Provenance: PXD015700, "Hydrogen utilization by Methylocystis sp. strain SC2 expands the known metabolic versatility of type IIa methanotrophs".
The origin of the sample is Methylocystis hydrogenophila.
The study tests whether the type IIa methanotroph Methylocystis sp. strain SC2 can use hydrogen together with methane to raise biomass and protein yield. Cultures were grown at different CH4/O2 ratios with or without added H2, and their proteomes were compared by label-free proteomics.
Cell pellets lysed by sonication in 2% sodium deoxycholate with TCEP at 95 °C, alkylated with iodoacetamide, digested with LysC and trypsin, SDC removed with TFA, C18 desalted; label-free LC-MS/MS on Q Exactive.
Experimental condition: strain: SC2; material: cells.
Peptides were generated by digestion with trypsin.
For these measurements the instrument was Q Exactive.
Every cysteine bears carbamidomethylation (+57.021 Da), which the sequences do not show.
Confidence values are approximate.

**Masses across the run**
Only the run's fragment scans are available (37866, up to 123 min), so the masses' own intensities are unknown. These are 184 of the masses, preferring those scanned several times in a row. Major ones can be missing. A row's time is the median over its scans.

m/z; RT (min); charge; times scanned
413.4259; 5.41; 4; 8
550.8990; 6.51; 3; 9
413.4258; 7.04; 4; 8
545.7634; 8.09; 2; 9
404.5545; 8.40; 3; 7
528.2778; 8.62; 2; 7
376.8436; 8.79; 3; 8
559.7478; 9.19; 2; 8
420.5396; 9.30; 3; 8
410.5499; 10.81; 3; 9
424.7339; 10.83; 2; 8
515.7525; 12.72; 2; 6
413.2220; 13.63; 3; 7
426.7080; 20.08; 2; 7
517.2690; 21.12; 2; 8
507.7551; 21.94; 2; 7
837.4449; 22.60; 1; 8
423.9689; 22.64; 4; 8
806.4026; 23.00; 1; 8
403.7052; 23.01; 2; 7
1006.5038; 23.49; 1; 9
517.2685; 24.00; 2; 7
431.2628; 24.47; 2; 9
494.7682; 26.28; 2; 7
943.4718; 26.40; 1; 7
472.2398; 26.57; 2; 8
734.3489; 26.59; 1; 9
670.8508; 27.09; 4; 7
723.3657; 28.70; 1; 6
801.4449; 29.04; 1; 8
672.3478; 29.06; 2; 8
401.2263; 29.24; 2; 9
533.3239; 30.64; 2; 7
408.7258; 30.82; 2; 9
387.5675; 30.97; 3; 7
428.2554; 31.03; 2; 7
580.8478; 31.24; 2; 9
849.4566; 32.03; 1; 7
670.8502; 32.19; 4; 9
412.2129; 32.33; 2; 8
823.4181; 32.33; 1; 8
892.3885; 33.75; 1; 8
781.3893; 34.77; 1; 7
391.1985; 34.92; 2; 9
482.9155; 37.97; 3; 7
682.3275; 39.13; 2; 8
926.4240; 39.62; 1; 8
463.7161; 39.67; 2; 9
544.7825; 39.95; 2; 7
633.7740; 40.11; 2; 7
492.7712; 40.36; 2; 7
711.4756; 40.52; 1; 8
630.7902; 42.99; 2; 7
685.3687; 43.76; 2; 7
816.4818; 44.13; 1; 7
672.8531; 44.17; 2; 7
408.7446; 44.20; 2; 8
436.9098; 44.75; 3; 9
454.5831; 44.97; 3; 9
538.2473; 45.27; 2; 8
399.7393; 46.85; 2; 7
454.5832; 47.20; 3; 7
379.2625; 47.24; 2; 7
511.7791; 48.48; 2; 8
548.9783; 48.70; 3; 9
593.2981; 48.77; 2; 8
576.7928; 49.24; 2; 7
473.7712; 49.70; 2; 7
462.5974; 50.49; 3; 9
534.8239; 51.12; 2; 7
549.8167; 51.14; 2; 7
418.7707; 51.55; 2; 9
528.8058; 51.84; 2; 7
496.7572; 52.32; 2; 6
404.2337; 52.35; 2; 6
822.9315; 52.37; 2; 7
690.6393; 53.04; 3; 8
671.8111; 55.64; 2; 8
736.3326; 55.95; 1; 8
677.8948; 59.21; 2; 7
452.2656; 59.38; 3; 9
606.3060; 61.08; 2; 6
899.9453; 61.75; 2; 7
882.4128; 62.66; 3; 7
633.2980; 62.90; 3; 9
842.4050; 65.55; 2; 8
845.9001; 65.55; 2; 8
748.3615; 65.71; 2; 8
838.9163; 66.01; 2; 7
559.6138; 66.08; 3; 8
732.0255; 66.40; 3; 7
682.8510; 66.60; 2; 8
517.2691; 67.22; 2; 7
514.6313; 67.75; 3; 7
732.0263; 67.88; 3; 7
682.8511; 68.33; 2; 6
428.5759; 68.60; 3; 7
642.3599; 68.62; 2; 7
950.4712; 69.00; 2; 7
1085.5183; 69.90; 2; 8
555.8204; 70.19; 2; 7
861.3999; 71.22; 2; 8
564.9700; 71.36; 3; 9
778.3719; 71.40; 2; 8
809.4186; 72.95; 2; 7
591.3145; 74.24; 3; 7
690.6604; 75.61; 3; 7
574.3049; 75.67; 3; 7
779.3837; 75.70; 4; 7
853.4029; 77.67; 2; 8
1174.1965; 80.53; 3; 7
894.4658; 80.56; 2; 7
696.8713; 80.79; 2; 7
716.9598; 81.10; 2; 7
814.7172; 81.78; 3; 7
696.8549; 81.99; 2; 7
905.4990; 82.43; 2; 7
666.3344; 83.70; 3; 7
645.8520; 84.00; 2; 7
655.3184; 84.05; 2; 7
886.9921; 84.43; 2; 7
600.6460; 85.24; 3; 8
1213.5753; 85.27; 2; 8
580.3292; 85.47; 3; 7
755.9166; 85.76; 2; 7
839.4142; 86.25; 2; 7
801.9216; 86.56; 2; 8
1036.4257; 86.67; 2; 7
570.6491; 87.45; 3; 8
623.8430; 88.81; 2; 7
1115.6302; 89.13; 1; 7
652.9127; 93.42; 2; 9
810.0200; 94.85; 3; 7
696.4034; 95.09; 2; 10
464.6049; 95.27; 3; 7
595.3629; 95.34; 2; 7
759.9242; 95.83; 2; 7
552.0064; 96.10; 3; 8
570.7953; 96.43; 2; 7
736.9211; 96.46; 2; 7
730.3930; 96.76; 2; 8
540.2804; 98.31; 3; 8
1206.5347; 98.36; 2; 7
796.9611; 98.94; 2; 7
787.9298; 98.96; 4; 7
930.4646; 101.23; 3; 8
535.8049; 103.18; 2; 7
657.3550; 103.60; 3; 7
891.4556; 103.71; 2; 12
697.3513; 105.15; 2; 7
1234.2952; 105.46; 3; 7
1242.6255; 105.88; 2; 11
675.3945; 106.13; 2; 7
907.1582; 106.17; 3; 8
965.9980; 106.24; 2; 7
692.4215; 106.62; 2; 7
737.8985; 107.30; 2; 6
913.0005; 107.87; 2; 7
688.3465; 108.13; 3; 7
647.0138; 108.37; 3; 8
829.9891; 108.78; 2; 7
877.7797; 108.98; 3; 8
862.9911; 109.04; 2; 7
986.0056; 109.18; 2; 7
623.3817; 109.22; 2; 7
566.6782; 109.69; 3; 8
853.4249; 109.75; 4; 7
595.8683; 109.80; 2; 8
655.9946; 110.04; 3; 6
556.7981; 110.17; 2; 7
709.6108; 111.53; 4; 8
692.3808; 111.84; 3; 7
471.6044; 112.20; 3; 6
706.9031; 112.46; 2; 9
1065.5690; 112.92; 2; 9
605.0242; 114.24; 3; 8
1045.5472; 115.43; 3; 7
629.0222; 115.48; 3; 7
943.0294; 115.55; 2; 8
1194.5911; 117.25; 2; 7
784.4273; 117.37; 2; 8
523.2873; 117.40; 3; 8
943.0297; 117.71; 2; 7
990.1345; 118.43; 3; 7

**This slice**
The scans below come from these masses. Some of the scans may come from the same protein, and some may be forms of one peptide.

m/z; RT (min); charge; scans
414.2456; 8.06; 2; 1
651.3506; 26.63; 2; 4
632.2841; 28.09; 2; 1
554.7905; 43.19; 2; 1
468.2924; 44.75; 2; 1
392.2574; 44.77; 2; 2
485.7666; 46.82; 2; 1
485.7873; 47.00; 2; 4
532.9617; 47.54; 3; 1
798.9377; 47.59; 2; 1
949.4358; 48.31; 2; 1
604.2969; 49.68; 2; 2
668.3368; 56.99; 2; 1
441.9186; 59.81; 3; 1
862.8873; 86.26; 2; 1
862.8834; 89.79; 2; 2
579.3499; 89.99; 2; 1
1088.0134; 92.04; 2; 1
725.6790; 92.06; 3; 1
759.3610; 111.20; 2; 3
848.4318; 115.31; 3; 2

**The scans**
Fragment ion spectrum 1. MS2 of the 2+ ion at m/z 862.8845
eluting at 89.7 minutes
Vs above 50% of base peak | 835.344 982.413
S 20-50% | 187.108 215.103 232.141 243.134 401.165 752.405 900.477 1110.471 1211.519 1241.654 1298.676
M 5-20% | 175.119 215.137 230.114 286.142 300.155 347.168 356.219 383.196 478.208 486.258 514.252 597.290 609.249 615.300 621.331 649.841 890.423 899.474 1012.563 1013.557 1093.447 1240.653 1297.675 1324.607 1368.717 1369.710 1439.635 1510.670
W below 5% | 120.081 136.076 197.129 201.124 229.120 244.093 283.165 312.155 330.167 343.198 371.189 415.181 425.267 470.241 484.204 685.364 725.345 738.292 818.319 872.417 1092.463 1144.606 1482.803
Best candidate: DVADLTQFPEMMDGR (confidence 0.99)
Peak assignments:
ion	m/z
Imm-F	120.081
y1	175.119
a2	187.108
int. LT-18	197.129
int. DL-28	201.124
b2	215.103
int. LT	215.137
int. DL	229.120
int. TQ	230.114
y2	232.141
b3	286.142
int. ADL	300.155
int. DLT-18	312.155
int. DLT	330.167
int. LTQ	343.198
y3	347.168
b4	401.165
y4	478.208
a5	486.258
b5	514.252
b6-18	597.290
y5	609.249
b6	615.300
b7-18	725.345
y6	738.292
y7-17	818.319
y7	835.344
b8-18	872.417
b8	890.423
y8	982.413
y9-18	1092.463
y9-17	1093.447
y9	1110.471
y10	1211.519
y11	1324.607
y12	1439.635
y13	1510.670

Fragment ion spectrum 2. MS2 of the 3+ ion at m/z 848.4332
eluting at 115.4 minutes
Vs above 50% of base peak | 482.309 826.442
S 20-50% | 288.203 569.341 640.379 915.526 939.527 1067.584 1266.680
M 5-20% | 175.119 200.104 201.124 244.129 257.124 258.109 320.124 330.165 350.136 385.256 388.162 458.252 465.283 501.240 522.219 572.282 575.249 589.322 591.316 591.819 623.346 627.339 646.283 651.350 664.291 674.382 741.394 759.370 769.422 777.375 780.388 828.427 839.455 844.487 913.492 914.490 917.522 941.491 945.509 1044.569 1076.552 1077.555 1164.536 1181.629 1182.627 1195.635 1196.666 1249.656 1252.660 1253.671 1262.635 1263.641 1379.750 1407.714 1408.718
Best candidate: TAAYDAAISNWLAQQIGEASPPLR (confidence 0.99)
Peak assignments:
ion	m/z
y1	175.119
int. AQ	200.104
int. IS	201.124
b3	244.129
int. QQ	257.124
int. DAA	258.109
y2	288.203
int. AYD	350.136
y3	385.256
int. SNW	388.162
y4-17	465.283
y4	482.309
b5	522.219
y5	569.341
b6-18	575.249
y11-18(2+)	589.322
y6-17	623.346
y6	640.379
b7-18	646.283
b7	664.291
b8-18	759.370
y7	769.422
b8	777.375
y8	826.442
y9	939.527
y10	1067.584
b11	1164.536
y11	1195.635
y12-17	1249.656
y12	1266.680

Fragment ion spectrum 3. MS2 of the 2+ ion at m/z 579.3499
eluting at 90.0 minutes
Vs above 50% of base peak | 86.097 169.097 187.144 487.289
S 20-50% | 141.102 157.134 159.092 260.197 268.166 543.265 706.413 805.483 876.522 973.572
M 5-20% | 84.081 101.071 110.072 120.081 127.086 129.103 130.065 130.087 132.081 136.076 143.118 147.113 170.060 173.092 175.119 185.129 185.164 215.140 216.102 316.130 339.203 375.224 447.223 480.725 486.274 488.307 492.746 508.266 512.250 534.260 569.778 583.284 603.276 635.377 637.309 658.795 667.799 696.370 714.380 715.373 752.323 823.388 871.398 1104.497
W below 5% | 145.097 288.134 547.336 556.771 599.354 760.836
Best candidate: LAPAVAFIDLK (confidence 0.99)
Peak assignments:
ion	m/z
Imm-K-17	84.081
Imm-L/I	86.097
Imm-F	120.081
y1-18	129.103
y1-17	130.087
int. AP-28	141.102
y1	147.113
a2	157.134
int. AP	169.097
b2	185.129
y2	260.197
int. PAV	268.166
int. APAV	339.203
y3	375.224
int. AFID	447.223
int. PAVAF	486.274
y9(2+)	487.289
y4	488.307
int. PAVAFI	599.354
y5	635.377
y6	706.413
y7	805.483
y8	876.522
y9	973.572

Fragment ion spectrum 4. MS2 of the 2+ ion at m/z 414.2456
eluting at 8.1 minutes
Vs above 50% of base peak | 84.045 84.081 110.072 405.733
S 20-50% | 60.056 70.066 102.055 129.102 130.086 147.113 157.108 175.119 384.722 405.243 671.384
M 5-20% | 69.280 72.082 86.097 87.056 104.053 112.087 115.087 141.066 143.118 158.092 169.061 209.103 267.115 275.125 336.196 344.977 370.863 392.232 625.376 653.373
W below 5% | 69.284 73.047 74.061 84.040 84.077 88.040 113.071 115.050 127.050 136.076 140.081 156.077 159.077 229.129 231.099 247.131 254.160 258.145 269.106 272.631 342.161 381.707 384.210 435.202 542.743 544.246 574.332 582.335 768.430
Best candidate: RPGVATAR (confidence 0.90)
Peak assignments:
ion	m/z
Imm-P	70.066
Imm-V	72.082
Imm-T	74.061
Imm-R-17	112.087
y1-18	157.108
y1-17	158.092
y1	175.119
y2-17	229.129
b2	254.160
y7(2+)	336.196
p-18(2+)	405.243
p-17(2+)	405.733
y6	574.332
b6	582.335
a7	625.376
b7	653.373
y7	671.384

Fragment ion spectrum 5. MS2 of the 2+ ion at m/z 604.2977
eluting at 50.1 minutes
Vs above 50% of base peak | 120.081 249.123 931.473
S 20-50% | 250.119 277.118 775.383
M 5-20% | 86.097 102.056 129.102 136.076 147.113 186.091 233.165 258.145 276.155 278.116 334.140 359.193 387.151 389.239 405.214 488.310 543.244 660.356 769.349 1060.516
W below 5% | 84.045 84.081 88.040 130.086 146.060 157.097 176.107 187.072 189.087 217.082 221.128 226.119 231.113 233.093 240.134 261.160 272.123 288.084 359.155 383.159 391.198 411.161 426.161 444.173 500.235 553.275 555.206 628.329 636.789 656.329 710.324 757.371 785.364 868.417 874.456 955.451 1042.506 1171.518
Best candidate: FEGVDGDVIEK (confidence 0.99)
Peak assignments:
ion	m/z
Imm-E-18	84.045
Imm-K-17	84.081
Imm-L/I	86.097
Imm-D	88.040
Imm-E	102.056
Imm-F	120.081
y1-18	129.102
y1-17	130.086
y1	147.113
int. GV	157.097
int. EG	187.072
a2	249.123
y2-18	258.145
int. GVD	272.123
y2	276.155
b2	277.118
int. DGD	288.084
b3	334.140
int. VDGD	387.151
y3	389.239
y4	488.310
y6	660.356
y7-18	757.371
y7	775.383
y8	874.456
y9	931.473
y10-18	1042.506
y10	1060.516
Probably co-isolated: NYLFTSESVSEGHPDK [z=3] - b2 278.116, y3 359.193, b3 391.198, y5 553.275, y7 769.349, y8 868.417, y9 955.451, y11 1171.518

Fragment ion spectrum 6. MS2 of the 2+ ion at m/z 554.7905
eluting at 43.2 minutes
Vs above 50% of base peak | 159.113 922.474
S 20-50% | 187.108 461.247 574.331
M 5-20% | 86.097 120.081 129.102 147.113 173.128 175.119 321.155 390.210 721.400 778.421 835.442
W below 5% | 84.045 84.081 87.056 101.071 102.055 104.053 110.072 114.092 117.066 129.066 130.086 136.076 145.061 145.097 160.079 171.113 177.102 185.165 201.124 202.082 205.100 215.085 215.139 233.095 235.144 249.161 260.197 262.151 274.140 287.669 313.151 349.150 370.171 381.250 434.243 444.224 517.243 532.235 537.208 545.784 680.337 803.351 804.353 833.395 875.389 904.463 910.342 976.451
Best candidate: SVSGGFLAQSR (confidence 0.99)
Peak assignments:
ion	m/z
Imm-Q-17	84.045
Imm-L/I	86.097
Imm-Q	101.071
int. SG-28	117.066
Imm-F	120.081
int. SG	145.061
a2	159.113
y1	175.119
b2	187.108
int. SGG	202.082
y2	262.151
b3	274.140
y5(2+)	287.669
b4-18	313.151
int. SGGF	349.150
b5-18	370.171
y3	390.210
y4-17	444.224
y4	461.247
b6-18	517.243
p-18(2+)	545.784
y5	574.331
y6	721.400
y7	778.421
y8	835.442
y9-18	904.463
y9	922.474

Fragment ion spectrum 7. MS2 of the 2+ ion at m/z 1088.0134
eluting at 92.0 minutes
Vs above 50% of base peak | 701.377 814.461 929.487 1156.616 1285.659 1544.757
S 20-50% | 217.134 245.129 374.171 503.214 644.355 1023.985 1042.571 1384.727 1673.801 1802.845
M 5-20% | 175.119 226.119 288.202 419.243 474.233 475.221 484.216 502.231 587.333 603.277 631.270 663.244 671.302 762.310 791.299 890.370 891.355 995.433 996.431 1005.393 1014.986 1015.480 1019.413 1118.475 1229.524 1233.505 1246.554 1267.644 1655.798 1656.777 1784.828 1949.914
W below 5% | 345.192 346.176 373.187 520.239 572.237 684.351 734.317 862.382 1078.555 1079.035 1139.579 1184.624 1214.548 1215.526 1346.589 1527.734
Best candidate: GAPFEECVENIDIGGPAMIR (confidence 0.99)
Peak assignments:
ion	m/z
y1	175.119
int. PF-28	217.134
b3	226.119
int. PF	245.129
y2	288.202
a4	345.192
b4	373.187
int. PFE	374.171
y3	419.243
a5	474.233
b5-18	484.216
b5	502.231
int. PFEE	503.214
y5	587.333
a6	603.277
b6	631.270
y6	644.355
int. PFEEC	663.244
y7-17	684.351
y7	701.377
int. PFEECV	762.310
b7	791.299
y8	814.461
a8	862.382
b8	890.370
y9	929.487
y18-18(2+)	1014.986
y18-17(2+)	1015.480
b9	1019.413
y18(2+)	1023.985
y10	1042.571
y11-17	1139.579
y11	1156.616
b11-17	1229.524
y12-18	1267.644
y12	1285.659
y13	1384.727
y14-17	1527.734
y14	1544.757
y15-18	1655.798
y15-17	1656.777
y15	1673.801
y16-18	1784.828
y16	1802.845
y17	1949.914

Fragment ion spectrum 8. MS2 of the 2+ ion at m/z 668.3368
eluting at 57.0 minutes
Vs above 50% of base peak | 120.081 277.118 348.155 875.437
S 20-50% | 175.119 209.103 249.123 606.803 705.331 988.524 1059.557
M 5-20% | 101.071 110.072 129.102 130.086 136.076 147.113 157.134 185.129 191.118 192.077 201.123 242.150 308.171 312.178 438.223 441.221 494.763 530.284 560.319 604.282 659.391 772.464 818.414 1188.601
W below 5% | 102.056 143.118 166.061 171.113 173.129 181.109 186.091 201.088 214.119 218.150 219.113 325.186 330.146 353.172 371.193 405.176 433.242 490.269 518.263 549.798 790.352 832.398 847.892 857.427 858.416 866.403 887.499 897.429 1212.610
Best candidate: FQ[Deamidated]ALGLTYEHR (confidence 0.99)
Peak assignments:
ion	m/z
Imm-E	102.056
Imm-H	110.072
Imm-F	120.081
Imm-Y	136.076
int. LG-28	143.118
int. AL-28	157.134
int. LG	171.113
y1	175.119
int. AL	185.129
int. Q[Deamidated]A	201.088
int. ALG	242.150
a2	249.123
b2	277.118
y2	312.178
b3-18	330.146
b3	348.155
y5(2+)	353.172
int. Q[Deamidated]ALG	371.193
y7(2+)	438.223
y3	441.221
a5	490.269
y8(2+)	494.763
b5	518.263
y9(2+)	530.284
y4	604.282
y5	705.331
y6	818.414
y7-18	857.427
y7-17	858.416
y7	875.437
y8	988.524
y9	1059.557
y10	1188.601

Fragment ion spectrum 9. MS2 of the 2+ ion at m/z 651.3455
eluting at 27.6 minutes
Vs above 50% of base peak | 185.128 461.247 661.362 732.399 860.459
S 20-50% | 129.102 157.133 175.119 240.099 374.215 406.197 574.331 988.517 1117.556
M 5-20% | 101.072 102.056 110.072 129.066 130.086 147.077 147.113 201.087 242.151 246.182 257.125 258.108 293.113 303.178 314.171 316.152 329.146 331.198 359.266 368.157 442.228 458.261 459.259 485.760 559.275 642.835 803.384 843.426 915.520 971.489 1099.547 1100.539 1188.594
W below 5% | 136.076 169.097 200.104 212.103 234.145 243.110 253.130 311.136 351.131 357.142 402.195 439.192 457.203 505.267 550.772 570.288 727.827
Best candidate: LAEQQASLSAQR (confidence 0.99)
Peak assignments:
ion	m/z
Imm-Q	101.072
Imm-E	102.056
a2	157.133
y1	175.119
b2	185.128
int. QA	200.104
int. AE	201.087
int. EQ-18	240.099
int. QQ	257.125
int. EQ	258.108
y2	303.178
int. AEQ-18	311.136
b3	314.171
int. AEQ	329.146
y3	374.215
b4	442.228
int. AEQQ	457.203
y4	461.247
y9-18(2+)	485.760
y10-17(2+)	550.772
b5	570.288
y5	574.331
p-17(2+)	642.835
y6	661.362
y7	732.399
y8-17	843.426
y8	860.459
y9-17	971.489
y9	988.517
y10-18	1099.547
y10-17	1100.539
y10	1117.556
y11	1188.594

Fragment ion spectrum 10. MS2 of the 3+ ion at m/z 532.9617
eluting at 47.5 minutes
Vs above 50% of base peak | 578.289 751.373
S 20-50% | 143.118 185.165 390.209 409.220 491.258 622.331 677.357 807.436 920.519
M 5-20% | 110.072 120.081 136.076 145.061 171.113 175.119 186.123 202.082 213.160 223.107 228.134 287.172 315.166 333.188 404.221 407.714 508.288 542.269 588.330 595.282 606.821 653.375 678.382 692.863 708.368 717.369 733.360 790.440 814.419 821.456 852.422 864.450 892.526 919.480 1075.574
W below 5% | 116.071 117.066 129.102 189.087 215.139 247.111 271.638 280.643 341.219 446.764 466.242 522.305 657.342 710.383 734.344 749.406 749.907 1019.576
Best candidate: VLATHGVELVSTGGTR (confidence 0.99)
Peak assignments:
ion	m/z
Imm-H	110.072
y1	175.119
a2	185.165
int. ST	189.087
b2	213.160
y6-18(2+)	280.643
y3	333.188
y4	390.209
b8(2+)	404.221
y5	491.258
b5	522.305
y6	578.289
y12(2+)	606.821
y13(2+)	657.342
y7	677.357
y14(2+)	692.863
y15(2+)	749.406
y15(2+) isotope	749.907
y8	790.440
b8	807.436
a9	892.526
y9	919.480
b9	920.519
y11	1075.574

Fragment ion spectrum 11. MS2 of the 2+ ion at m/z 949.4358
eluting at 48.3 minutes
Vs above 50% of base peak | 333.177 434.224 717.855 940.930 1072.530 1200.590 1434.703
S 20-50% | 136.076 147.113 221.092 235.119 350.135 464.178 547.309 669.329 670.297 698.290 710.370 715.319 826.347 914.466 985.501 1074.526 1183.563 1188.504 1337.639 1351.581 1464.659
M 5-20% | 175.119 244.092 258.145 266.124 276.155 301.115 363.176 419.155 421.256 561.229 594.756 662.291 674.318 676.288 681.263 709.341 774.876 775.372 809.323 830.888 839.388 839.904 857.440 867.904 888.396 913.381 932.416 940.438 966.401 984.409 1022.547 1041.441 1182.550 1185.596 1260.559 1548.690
Best candidate: YGENPHQSAGFYLTGEK (confidence 0.99)
Peak assignments:
ion	m/z
Imm-Y	136.076
y1	147.113
b2	221.092
int. PH	235.119
int. EN	244.092
y2-18	258.145
int. HQ	266.124
y2	276.155
int. GEN	301.115
y3	333.177
b3	350.135
int. PHQ	363.176
y4	434.224
b4	464.178
y5	547.309
b5	561.229
b11(2+)	594.756
y12(2+)	669.329
a6	670.297
b12(2+)	676.288
b6-17	681.263
b6	698.290
y13-17(2+)	709.341
y6	710.370
y13(2+)	717.855
y14(2+)	774.876
y14(2+) isotope	775.372
b7-17	809.323
b7	826.347
y15-17(2+)	830.888
y15(2+)	839.388
y7	857.440
y16(2+)	867.904
b8	913.381
y8	914.466
p-18(2+)	940.438
p-17(2+)	940.930
b9-18	966.401
b9	984.409
y9	985.501
b10	1041.441
y10	1072.530
y11-17	1183.563
b11	1188.504
y11	1200.590
y12	1337.639
b12	1351.581
y13	1434.703
b13	1464.659
b14-17	1548.690

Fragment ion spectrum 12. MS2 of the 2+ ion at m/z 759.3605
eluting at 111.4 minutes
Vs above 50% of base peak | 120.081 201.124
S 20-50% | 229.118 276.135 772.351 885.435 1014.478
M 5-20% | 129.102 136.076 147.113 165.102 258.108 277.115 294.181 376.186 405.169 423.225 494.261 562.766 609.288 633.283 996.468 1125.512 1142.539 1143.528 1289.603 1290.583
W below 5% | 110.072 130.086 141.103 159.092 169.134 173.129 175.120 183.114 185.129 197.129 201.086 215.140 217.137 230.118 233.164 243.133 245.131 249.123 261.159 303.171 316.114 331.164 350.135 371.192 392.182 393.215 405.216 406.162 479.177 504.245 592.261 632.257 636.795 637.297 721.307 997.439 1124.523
Best candidate: DLFQEIYDAEFK (confidence 0.99)
Peak assignments:
ion	m/z
Imm-F	120.081
y1-18	129.102
y1-17	130.086
Imm-Y	136.076
y1	147.113
int. AE	201.086
a2	201.124
int. EI-28	215.140
b2	229.118
int. LF-28	233.164
int. EI	243.133
int. QE	258.108
int. LF	261.159
int. FQ	276.135
y2	294.181
int. DAE	316.114
int. YDA	350.135
int. QEI	371.192
b3	376.186
int. IYD	392.182
y3-18	405.216
y3	423.225
int. YDAE	479.177
y4	494.261
b4	504.245
y9-18(2+)	562.766
y5-17	592.261
y5	609.288
b5	633.283
y10-17(2+)	636.795
y10-17(2+) isotope	637.297
y6	772.351
y7	885.435
y8-18	996.468
y8	1014.478
y9-18	1124.523
y9-17	1125.512
y9	1142.539
y10	1289.603

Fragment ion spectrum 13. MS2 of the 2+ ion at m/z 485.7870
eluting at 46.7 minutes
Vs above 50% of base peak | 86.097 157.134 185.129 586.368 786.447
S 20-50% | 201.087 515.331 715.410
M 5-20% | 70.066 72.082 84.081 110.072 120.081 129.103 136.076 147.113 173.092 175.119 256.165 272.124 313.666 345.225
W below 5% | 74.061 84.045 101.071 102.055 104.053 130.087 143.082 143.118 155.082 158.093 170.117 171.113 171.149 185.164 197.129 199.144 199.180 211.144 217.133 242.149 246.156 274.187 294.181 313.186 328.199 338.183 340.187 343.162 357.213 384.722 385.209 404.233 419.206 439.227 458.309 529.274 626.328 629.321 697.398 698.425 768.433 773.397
Best candidate: ALAEAGLAVR (confidence 0.99)
Peak assignments:
ion	m/z
Imm-V	72.082
Imm-E-18	84.045
Imm-L/I	86.097
Imm-E	102.055
int. GL-28	143.118
a2	157.134
y1-17	158.093
int. GL	171.113
int. AE-28	173.092
y1	175.119
b2	185.129
int. AE	201.087
int. AGL	242.149
b3	256.165
int. AEA	272.124
y2	274.187
int. AGLA	313.186
y3-17	328.199
y3	345.225
a4	357.213
y8-18(2+)	384.722
b4	385.209
y4	458.309
y5	515.331
y6	586.368
y7	715.410
y8-18	768.433
y8	786.447

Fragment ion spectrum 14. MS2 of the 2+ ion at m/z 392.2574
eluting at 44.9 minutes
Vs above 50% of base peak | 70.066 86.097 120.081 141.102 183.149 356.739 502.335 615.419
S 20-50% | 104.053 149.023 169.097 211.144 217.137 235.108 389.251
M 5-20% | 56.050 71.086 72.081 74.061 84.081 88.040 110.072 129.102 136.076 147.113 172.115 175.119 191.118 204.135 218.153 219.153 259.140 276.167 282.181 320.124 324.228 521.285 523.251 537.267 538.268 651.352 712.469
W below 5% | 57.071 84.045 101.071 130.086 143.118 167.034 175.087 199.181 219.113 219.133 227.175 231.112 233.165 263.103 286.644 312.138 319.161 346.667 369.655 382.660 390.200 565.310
Best candidate: APILITR (confidence 0.99)
Peak assignments:
ion	m/z
Imm-P	70.066
Imm-T	74.061
Imm-L/I	86.097
a2	141.102
b2	169.097
y1	175.119
int. PI-28	183.149
int. IL-28	199.181
int. PI	211.144
int. IL	227.175
y2-17	259.140
y2	276.167
b3	282.181
int. PIL	324.228
y6(2+)	356.739
y3	389.251
y4	502.335
y5	615.419
y6	712.469

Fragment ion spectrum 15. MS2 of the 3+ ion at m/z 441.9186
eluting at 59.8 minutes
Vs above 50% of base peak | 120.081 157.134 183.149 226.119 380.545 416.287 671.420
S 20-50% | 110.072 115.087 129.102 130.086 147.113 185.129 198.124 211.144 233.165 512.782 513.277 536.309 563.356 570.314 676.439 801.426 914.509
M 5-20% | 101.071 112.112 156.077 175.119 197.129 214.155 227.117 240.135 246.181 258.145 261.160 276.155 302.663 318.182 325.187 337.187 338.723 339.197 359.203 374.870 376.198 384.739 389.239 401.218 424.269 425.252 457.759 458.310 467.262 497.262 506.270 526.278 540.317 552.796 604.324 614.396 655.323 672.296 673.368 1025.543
Best candidate: LAPQIGAHFLEK (confidence 0.99)
Peak assignments:
ion	m/z
Imm-Q	101.071
Imm-H	110.072
Imm-F	120.081
y1-18	129.102
y1-17	130.086
y1	147.113
a2	157.134
b2	185.129
y2-18	258.145
y2	276.155
y5(2+)	337.187
y10(3+)	380.545
y3	389.239
y7(2+)	401.218
y8(2+)	457.759
int. PQIGA	467.262
y9-18(2+)	512.782
y9-17(2+)	513.277
y4	536.309
y10(2+)	570.314
int. PQIGAH	604.324
y5	673.368
y7	801.426
y8	914.509
y9-17	1025.543

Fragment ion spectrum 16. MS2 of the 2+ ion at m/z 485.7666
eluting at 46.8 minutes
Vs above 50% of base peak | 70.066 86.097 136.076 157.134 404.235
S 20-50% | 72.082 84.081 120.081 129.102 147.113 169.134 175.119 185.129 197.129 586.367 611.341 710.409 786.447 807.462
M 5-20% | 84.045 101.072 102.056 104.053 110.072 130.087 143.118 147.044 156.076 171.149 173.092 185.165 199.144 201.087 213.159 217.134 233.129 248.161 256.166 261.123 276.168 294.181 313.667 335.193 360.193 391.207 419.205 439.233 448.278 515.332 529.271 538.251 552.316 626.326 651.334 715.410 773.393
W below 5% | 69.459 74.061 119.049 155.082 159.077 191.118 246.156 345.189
Best candidate: YPVYLSTK (confidence 0.99)
Peak assignments:
ion	m/z
Imm-P	70.066
Imm-V	72.082
Imm-T	74.061
Imm-K-17	84.081
Imm-L/I	86.097
y1-18	129.102
y1-17	130.087
Imm-Y	136.076
y1	147.113
int. PV-28	169.134
int. PV	197.129
a2	233.129
y2	248.161
b2	261.123
y3	335.193
b3	360.193
y7(2+)	404.235
y4	448.278
y5	611.341
y6	710.409
y7	807.462
Probably co-isolated: ALAEAGLAVR [z=2] - y1 175.119, b2 185.129, b3 256.166, y5 515.332, y6 586.367, y7 715.410, y8 786.447

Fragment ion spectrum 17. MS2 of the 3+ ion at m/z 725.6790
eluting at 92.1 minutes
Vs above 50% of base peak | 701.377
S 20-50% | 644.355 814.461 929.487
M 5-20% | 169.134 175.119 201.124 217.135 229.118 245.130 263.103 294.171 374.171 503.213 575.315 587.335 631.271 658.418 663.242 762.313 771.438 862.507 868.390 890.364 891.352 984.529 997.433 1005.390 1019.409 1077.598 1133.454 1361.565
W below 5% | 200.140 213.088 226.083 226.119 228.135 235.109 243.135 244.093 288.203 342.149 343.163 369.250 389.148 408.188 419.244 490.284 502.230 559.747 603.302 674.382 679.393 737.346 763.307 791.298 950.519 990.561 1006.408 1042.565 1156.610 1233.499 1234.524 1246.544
Same neutral mass as scan 7, in a different charge state and at about the same time. The peaks in common include that scan's y3, y5, y6, y7, y8, y9, y10 and y11.
Best candidate: GAPFEECVENIDIGGPAMIR (confidence 0.99)
Peak assignments:
ion	m/z
y1	175.119
int. NI-28	200.140
int. VE-28	201.124
int. PF-28	217.135
int. EN-18	226.083
b3	226.119
int. NI	228.135
int. VE	229.118
int. EN	244.093
int. PF	245.130
y2	288.203
y5(2+)	294.171
int. VEN	343.163
int. PFE	374.171
int. ECV	389.148
y3	419.244
y4	490.284
b5	502.230
int. PFEE	503.213
y5	587.335
b6	631.271
y6	644.355
int. PFEEC	663.242
y7	701.377
int. PFEECV	762.313
a7	763.307
b7	791.298
y8	814.461
b8	890.364
y9	929.487
b9	1019.409
y10	1042.565
b10	1133.454
y11	1156.610
b11	1246.544
b12	1361.565

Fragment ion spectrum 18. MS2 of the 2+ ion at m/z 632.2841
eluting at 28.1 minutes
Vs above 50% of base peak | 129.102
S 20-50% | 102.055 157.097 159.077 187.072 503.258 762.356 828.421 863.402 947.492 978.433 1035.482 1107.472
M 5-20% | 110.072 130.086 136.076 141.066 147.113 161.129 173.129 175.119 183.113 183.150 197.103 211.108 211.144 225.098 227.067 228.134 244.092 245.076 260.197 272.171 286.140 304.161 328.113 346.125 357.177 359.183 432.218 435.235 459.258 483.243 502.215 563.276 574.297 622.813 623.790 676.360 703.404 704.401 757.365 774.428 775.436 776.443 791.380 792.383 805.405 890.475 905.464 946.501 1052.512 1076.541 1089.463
Best candidate: GVEDTMGAAQER (confidence 0.99)
Peak assignments:
ion	m/z
Imm-E	102.055
a2	129.102
b2	157.097
y1	175.119
b3	286.140
y2	304.161
int. EDT-18	328.113
int. EDT	346.125
y3	432.218
b5	502.215
y4	503.258
y5	574.297
y7	762.356
y8	863.402
y9	978.433
b11	1089.463
y10	1107.472

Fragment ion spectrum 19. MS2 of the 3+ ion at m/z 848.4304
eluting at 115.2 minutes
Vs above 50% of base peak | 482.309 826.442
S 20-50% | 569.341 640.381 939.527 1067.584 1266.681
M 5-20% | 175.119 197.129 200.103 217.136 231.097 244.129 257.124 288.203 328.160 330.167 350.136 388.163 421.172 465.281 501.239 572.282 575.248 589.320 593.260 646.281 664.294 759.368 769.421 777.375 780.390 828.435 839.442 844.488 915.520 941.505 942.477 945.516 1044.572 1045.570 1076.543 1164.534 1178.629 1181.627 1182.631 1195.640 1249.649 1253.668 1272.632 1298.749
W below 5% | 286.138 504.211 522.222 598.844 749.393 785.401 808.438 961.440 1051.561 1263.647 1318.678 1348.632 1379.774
Same precursor as scan 2 and at about the same time. Shared peaks include scan 2's y5, y6, y7, y8, y9, y10, y11 and y12.
Best candidate: TAAYDAAISNWLAQQIGEASPPLR (confidence 0.99)
Peak assignments:
ion	m/z
y1	175.119
int. AQ	200.103
b3	244.129
int. QQ	257.124
y2	288.203
int. AQQ	328.160
int. AYD	350.136
int. SNW	388.163
int. AAYD	421.172
y4-17	465.281
y4	482.309
b5-18	504.211
b5	522.222
y5	569.341
b6-18	575.248
y11-18(2+)	589.320
b6	593.260
y6	640.381
b7-18	646.281
b7	664.294
b8-18	759.368
y7	769.421
b8	777.375
y8-18	808.438
y8	826.442
y9	939.527
y10	1067.584
b11	1164.534
y11	1195.640
y12-17	1249.649
y12	1266.681
y13	1379.774

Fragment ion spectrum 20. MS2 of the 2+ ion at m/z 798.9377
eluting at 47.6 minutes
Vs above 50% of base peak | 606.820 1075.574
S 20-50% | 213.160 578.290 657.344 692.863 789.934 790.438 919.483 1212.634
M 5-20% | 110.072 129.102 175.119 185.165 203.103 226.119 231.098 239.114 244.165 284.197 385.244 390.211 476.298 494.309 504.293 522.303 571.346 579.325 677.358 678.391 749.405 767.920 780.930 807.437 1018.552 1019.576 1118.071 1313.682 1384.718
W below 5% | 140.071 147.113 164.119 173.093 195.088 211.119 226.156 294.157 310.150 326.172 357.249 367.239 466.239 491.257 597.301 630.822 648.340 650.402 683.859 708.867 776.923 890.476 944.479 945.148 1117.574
Same neutral mass as scan 10, in a different charge state and at about the same time. Recurring here: that scan's y7, y8, y9, y11, y12(2+), y13(2+), y14(2+) and y15(2+).
Best candidate: VLATHGVELVSTGGTR (confidence 0.99)
Peak assignments:
ion	m/z
Imm-H	110.072
int. AT	173.093
y1	175.119
a2	185.165
int. HG	195.088
int. TH-28	211.119
b2	213.160
int. TH	239.114
b3	284.197
int. HGV	294.157
int. ATH	310.150
a4	357.249
b4	385.244
y4	390.211
y5	491.257
a5	494.309
b5-18	504.293
b5	522.303
y6	578.290
b6	579.325
y12(2+)	606.820
y13-18(2+)	648.340
a7	650.402
y13(2+)	657.344
y7	677.358
b7	678.391
y14-18(2+)	683.859
y14(2+)	692.863
y15(2+)	749.405
p-18(2+)	789.934
y8	790.438
b8	807.437
y9	919.483
y10	1018.552
y11	1075.574
y12	1212.634
y13	1313.682
y14	1384.718

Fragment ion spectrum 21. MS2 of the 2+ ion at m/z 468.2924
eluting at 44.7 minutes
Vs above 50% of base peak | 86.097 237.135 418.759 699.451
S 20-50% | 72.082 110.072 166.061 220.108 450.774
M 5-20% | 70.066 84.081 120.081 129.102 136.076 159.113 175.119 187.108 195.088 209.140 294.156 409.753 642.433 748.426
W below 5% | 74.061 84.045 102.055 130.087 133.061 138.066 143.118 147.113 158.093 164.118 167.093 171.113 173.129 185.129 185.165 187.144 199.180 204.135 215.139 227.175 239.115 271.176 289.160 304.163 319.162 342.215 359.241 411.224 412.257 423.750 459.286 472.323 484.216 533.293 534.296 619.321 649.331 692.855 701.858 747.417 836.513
Best candidate: VHGGLLAIR (confidence 0.99)
Peak assignments:
ion	m/z
Imm-V	72.082
Imm-L/I	86.097
Imm-H	110.072
int. GL-28	143.118
y1-17	158.093
int. HG-28	167.093
int. GL	171.113
y1	175.119
int. LA	185.129
int. HG	195.088
int. LL-28	199.180
a2	209.140
int. LL	227.175
b2	237.135
y2-17	271.176
b3	294.156
y3-17	342.215
y3	359.241
y8(2+)	418.759
p-18(2+)	459.286
y4	472.323
y6	642.433
y7	699.451
y8	836.513

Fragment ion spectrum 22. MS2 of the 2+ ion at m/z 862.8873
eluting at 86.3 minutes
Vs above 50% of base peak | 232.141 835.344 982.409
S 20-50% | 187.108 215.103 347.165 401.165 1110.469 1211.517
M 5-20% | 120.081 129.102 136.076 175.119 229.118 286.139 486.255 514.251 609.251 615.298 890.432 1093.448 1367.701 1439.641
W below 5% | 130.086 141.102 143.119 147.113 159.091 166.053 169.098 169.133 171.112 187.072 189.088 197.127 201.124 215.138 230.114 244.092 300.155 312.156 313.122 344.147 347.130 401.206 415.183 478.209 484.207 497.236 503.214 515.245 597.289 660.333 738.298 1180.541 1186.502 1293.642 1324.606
The same precursor as scan 1, but 3 min earlier. Shared peaks include scan 1's y5, y6, y7, y8, y9, y10, y11 and y12.
Best candidate: DVADLTQFPEMMDGR (confidence 0.99)
Peak assignments:
ion	m/z
Imm-F	120.081
int. VA-28	143.119
int. VA	171.112
y1	175.119
int. AD	187.072
a2	187.108
int. LT-18	197.127
int. DL-28	201.124
b2	215.103
int. LT	215.138
int. DL	229.118
int. TQ	230.114
y2	232.141
b3	286.139
int. ADL	300.155
y3	347.165
b4	401.165
int. ADLT	401.206
y4	478.209
a5	486.255
b5	514.251
b6-18	597.289
y5	609.251
b6	615.298
y6	738.298
y7	835.344
b8	890.432
y8	982.409
y9-17	1093.448
y9	1110.469
y10	1211.517
y11	1324.606
y12	1439.641

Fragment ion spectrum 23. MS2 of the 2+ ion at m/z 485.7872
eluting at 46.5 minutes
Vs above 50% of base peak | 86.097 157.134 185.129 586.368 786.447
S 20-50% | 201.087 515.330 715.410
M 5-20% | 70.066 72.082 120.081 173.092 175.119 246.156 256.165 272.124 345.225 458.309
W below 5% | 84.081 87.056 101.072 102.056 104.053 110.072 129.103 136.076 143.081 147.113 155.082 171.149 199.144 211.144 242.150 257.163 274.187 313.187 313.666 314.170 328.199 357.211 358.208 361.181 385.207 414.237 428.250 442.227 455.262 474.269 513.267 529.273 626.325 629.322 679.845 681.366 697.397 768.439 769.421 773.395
The same precursor as scan 13 and at about the same time. The peaks in common include that scan's y1, y2, y3, y4, y5, y6, y7 and y8.
Best candidate: ALAEAGLAVR (confidence 0.99)
Peak assignments:
ion	m/z
Imm-V	72.082
Imm-L/I	86.097
Imm-E	102.056
a2	157.134
int. AE-28	173.092
y1	175.119
b2	185.129
int. AE	201.087
int. AGL	242.150
b3	256.165
y2-17	257.163
int. AEA	272.124
y2	274.187
int. AGLA	313.187
int. LAE	314.170
y3-17	328.199
y3	345.225
a4	357.211
y7(2+)	358.208
b4	385.207
y4	458.309
b6	513.267
y5	515.330
y6	586.368
y7	715.410
y8-18	768.439
y8-17	769.421
y8	786.447

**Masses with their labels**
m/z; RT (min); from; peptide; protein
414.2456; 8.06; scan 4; RPGVATAR; purH
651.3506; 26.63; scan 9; LAEQQASLSAQR; M23ase beta-sheet core domain-containing protein (A0A3G8M9X0)
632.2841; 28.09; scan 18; GVEDTMGAAQER; M23ase beta-sheet core domain-containing protein (A0A3G8M9X0)
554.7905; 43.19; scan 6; SVSGGFLAQSR; purH
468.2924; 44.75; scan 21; VHGGLLAIR; purH
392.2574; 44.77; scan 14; APILITR; ald
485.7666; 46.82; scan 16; YPVYLSTK; Isocitrate dehydrogenase [NADP] (A0ABX6EDQ9)
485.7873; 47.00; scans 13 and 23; ALAEAGLAVR; purH
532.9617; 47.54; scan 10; VLATHGVELVSTGGTR; purH
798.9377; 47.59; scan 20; VLATHGVELVSTGGTR; purH
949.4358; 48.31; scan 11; YGENPHQSAGFYLTGEK; purH
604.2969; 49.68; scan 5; FEGVDGDVIEK; Isocitrate dehydrogenase [NADP] (A0ABX6EDQ9)
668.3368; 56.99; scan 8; FQ[Deamidated]ALGLTYEHR; Isocitrate dehydrogenase [NADP] (A0ABX6EDQ9)
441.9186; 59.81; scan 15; LAPQIGAHFLEK; ald
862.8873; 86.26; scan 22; DVADLTQFPEMMDGR; purH
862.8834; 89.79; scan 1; DVADLTQFPEMMDGR; purH
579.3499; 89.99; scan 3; LAPAVAFIDLK; M23ase beta-sheet core domain-containing protein (A0A3G8M9X0)
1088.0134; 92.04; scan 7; GAPFEECVENIDIGGPAMIR; purH
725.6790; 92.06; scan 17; GAPFEECVENIDIGGPAMIR; purH
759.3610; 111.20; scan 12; DLFQEIYDAEFK; Isocitrate dehydrogenase [NADP] (A0ABX6EDQ9)
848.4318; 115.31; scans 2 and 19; TAAYDAAISNWLAQQIGEASPPLR; purH

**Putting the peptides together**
- Scans 1, 2, 4, 6, 7, 10, 11, 13, 17, 19, 20, 21, 22 and 23: 9 peptides of Bifunctional purine biosynthesis protein PurH (purH, A0ABX6ELY2, Methylocystis rosea). These scans cover residues 27-42, 44-68, 76-84, 118-137, 185-208, 220-244 and 375-385 of its 530 residues.
- Scans 3, 9 and 18: 3 peptides of M23ase beta-sheet core domain-containing protein (EHO51_15405, A0A3G8M9X0, Methylocystis rosea). These scans cover residues 56-67, 201-212 and 304-314 of its 455 residues.
- Scans 5, 8, 12 and 16: 4 peptides of Isocitrate dehydrogenase [NADP] (F7D13_02530, A0ABX6EDQ9, Methylocystis rosea). These scans cover residues 156-166, 203-210, 223-234 and 237-247 of its 403 residues.
- Scans 14 and 15: 2 peptides of Alanine dehydrogenase (ald, A0ABX6EI38, Methylocystis rosea). These scans cover residues 140-151 and 246-252 of its 376 residues.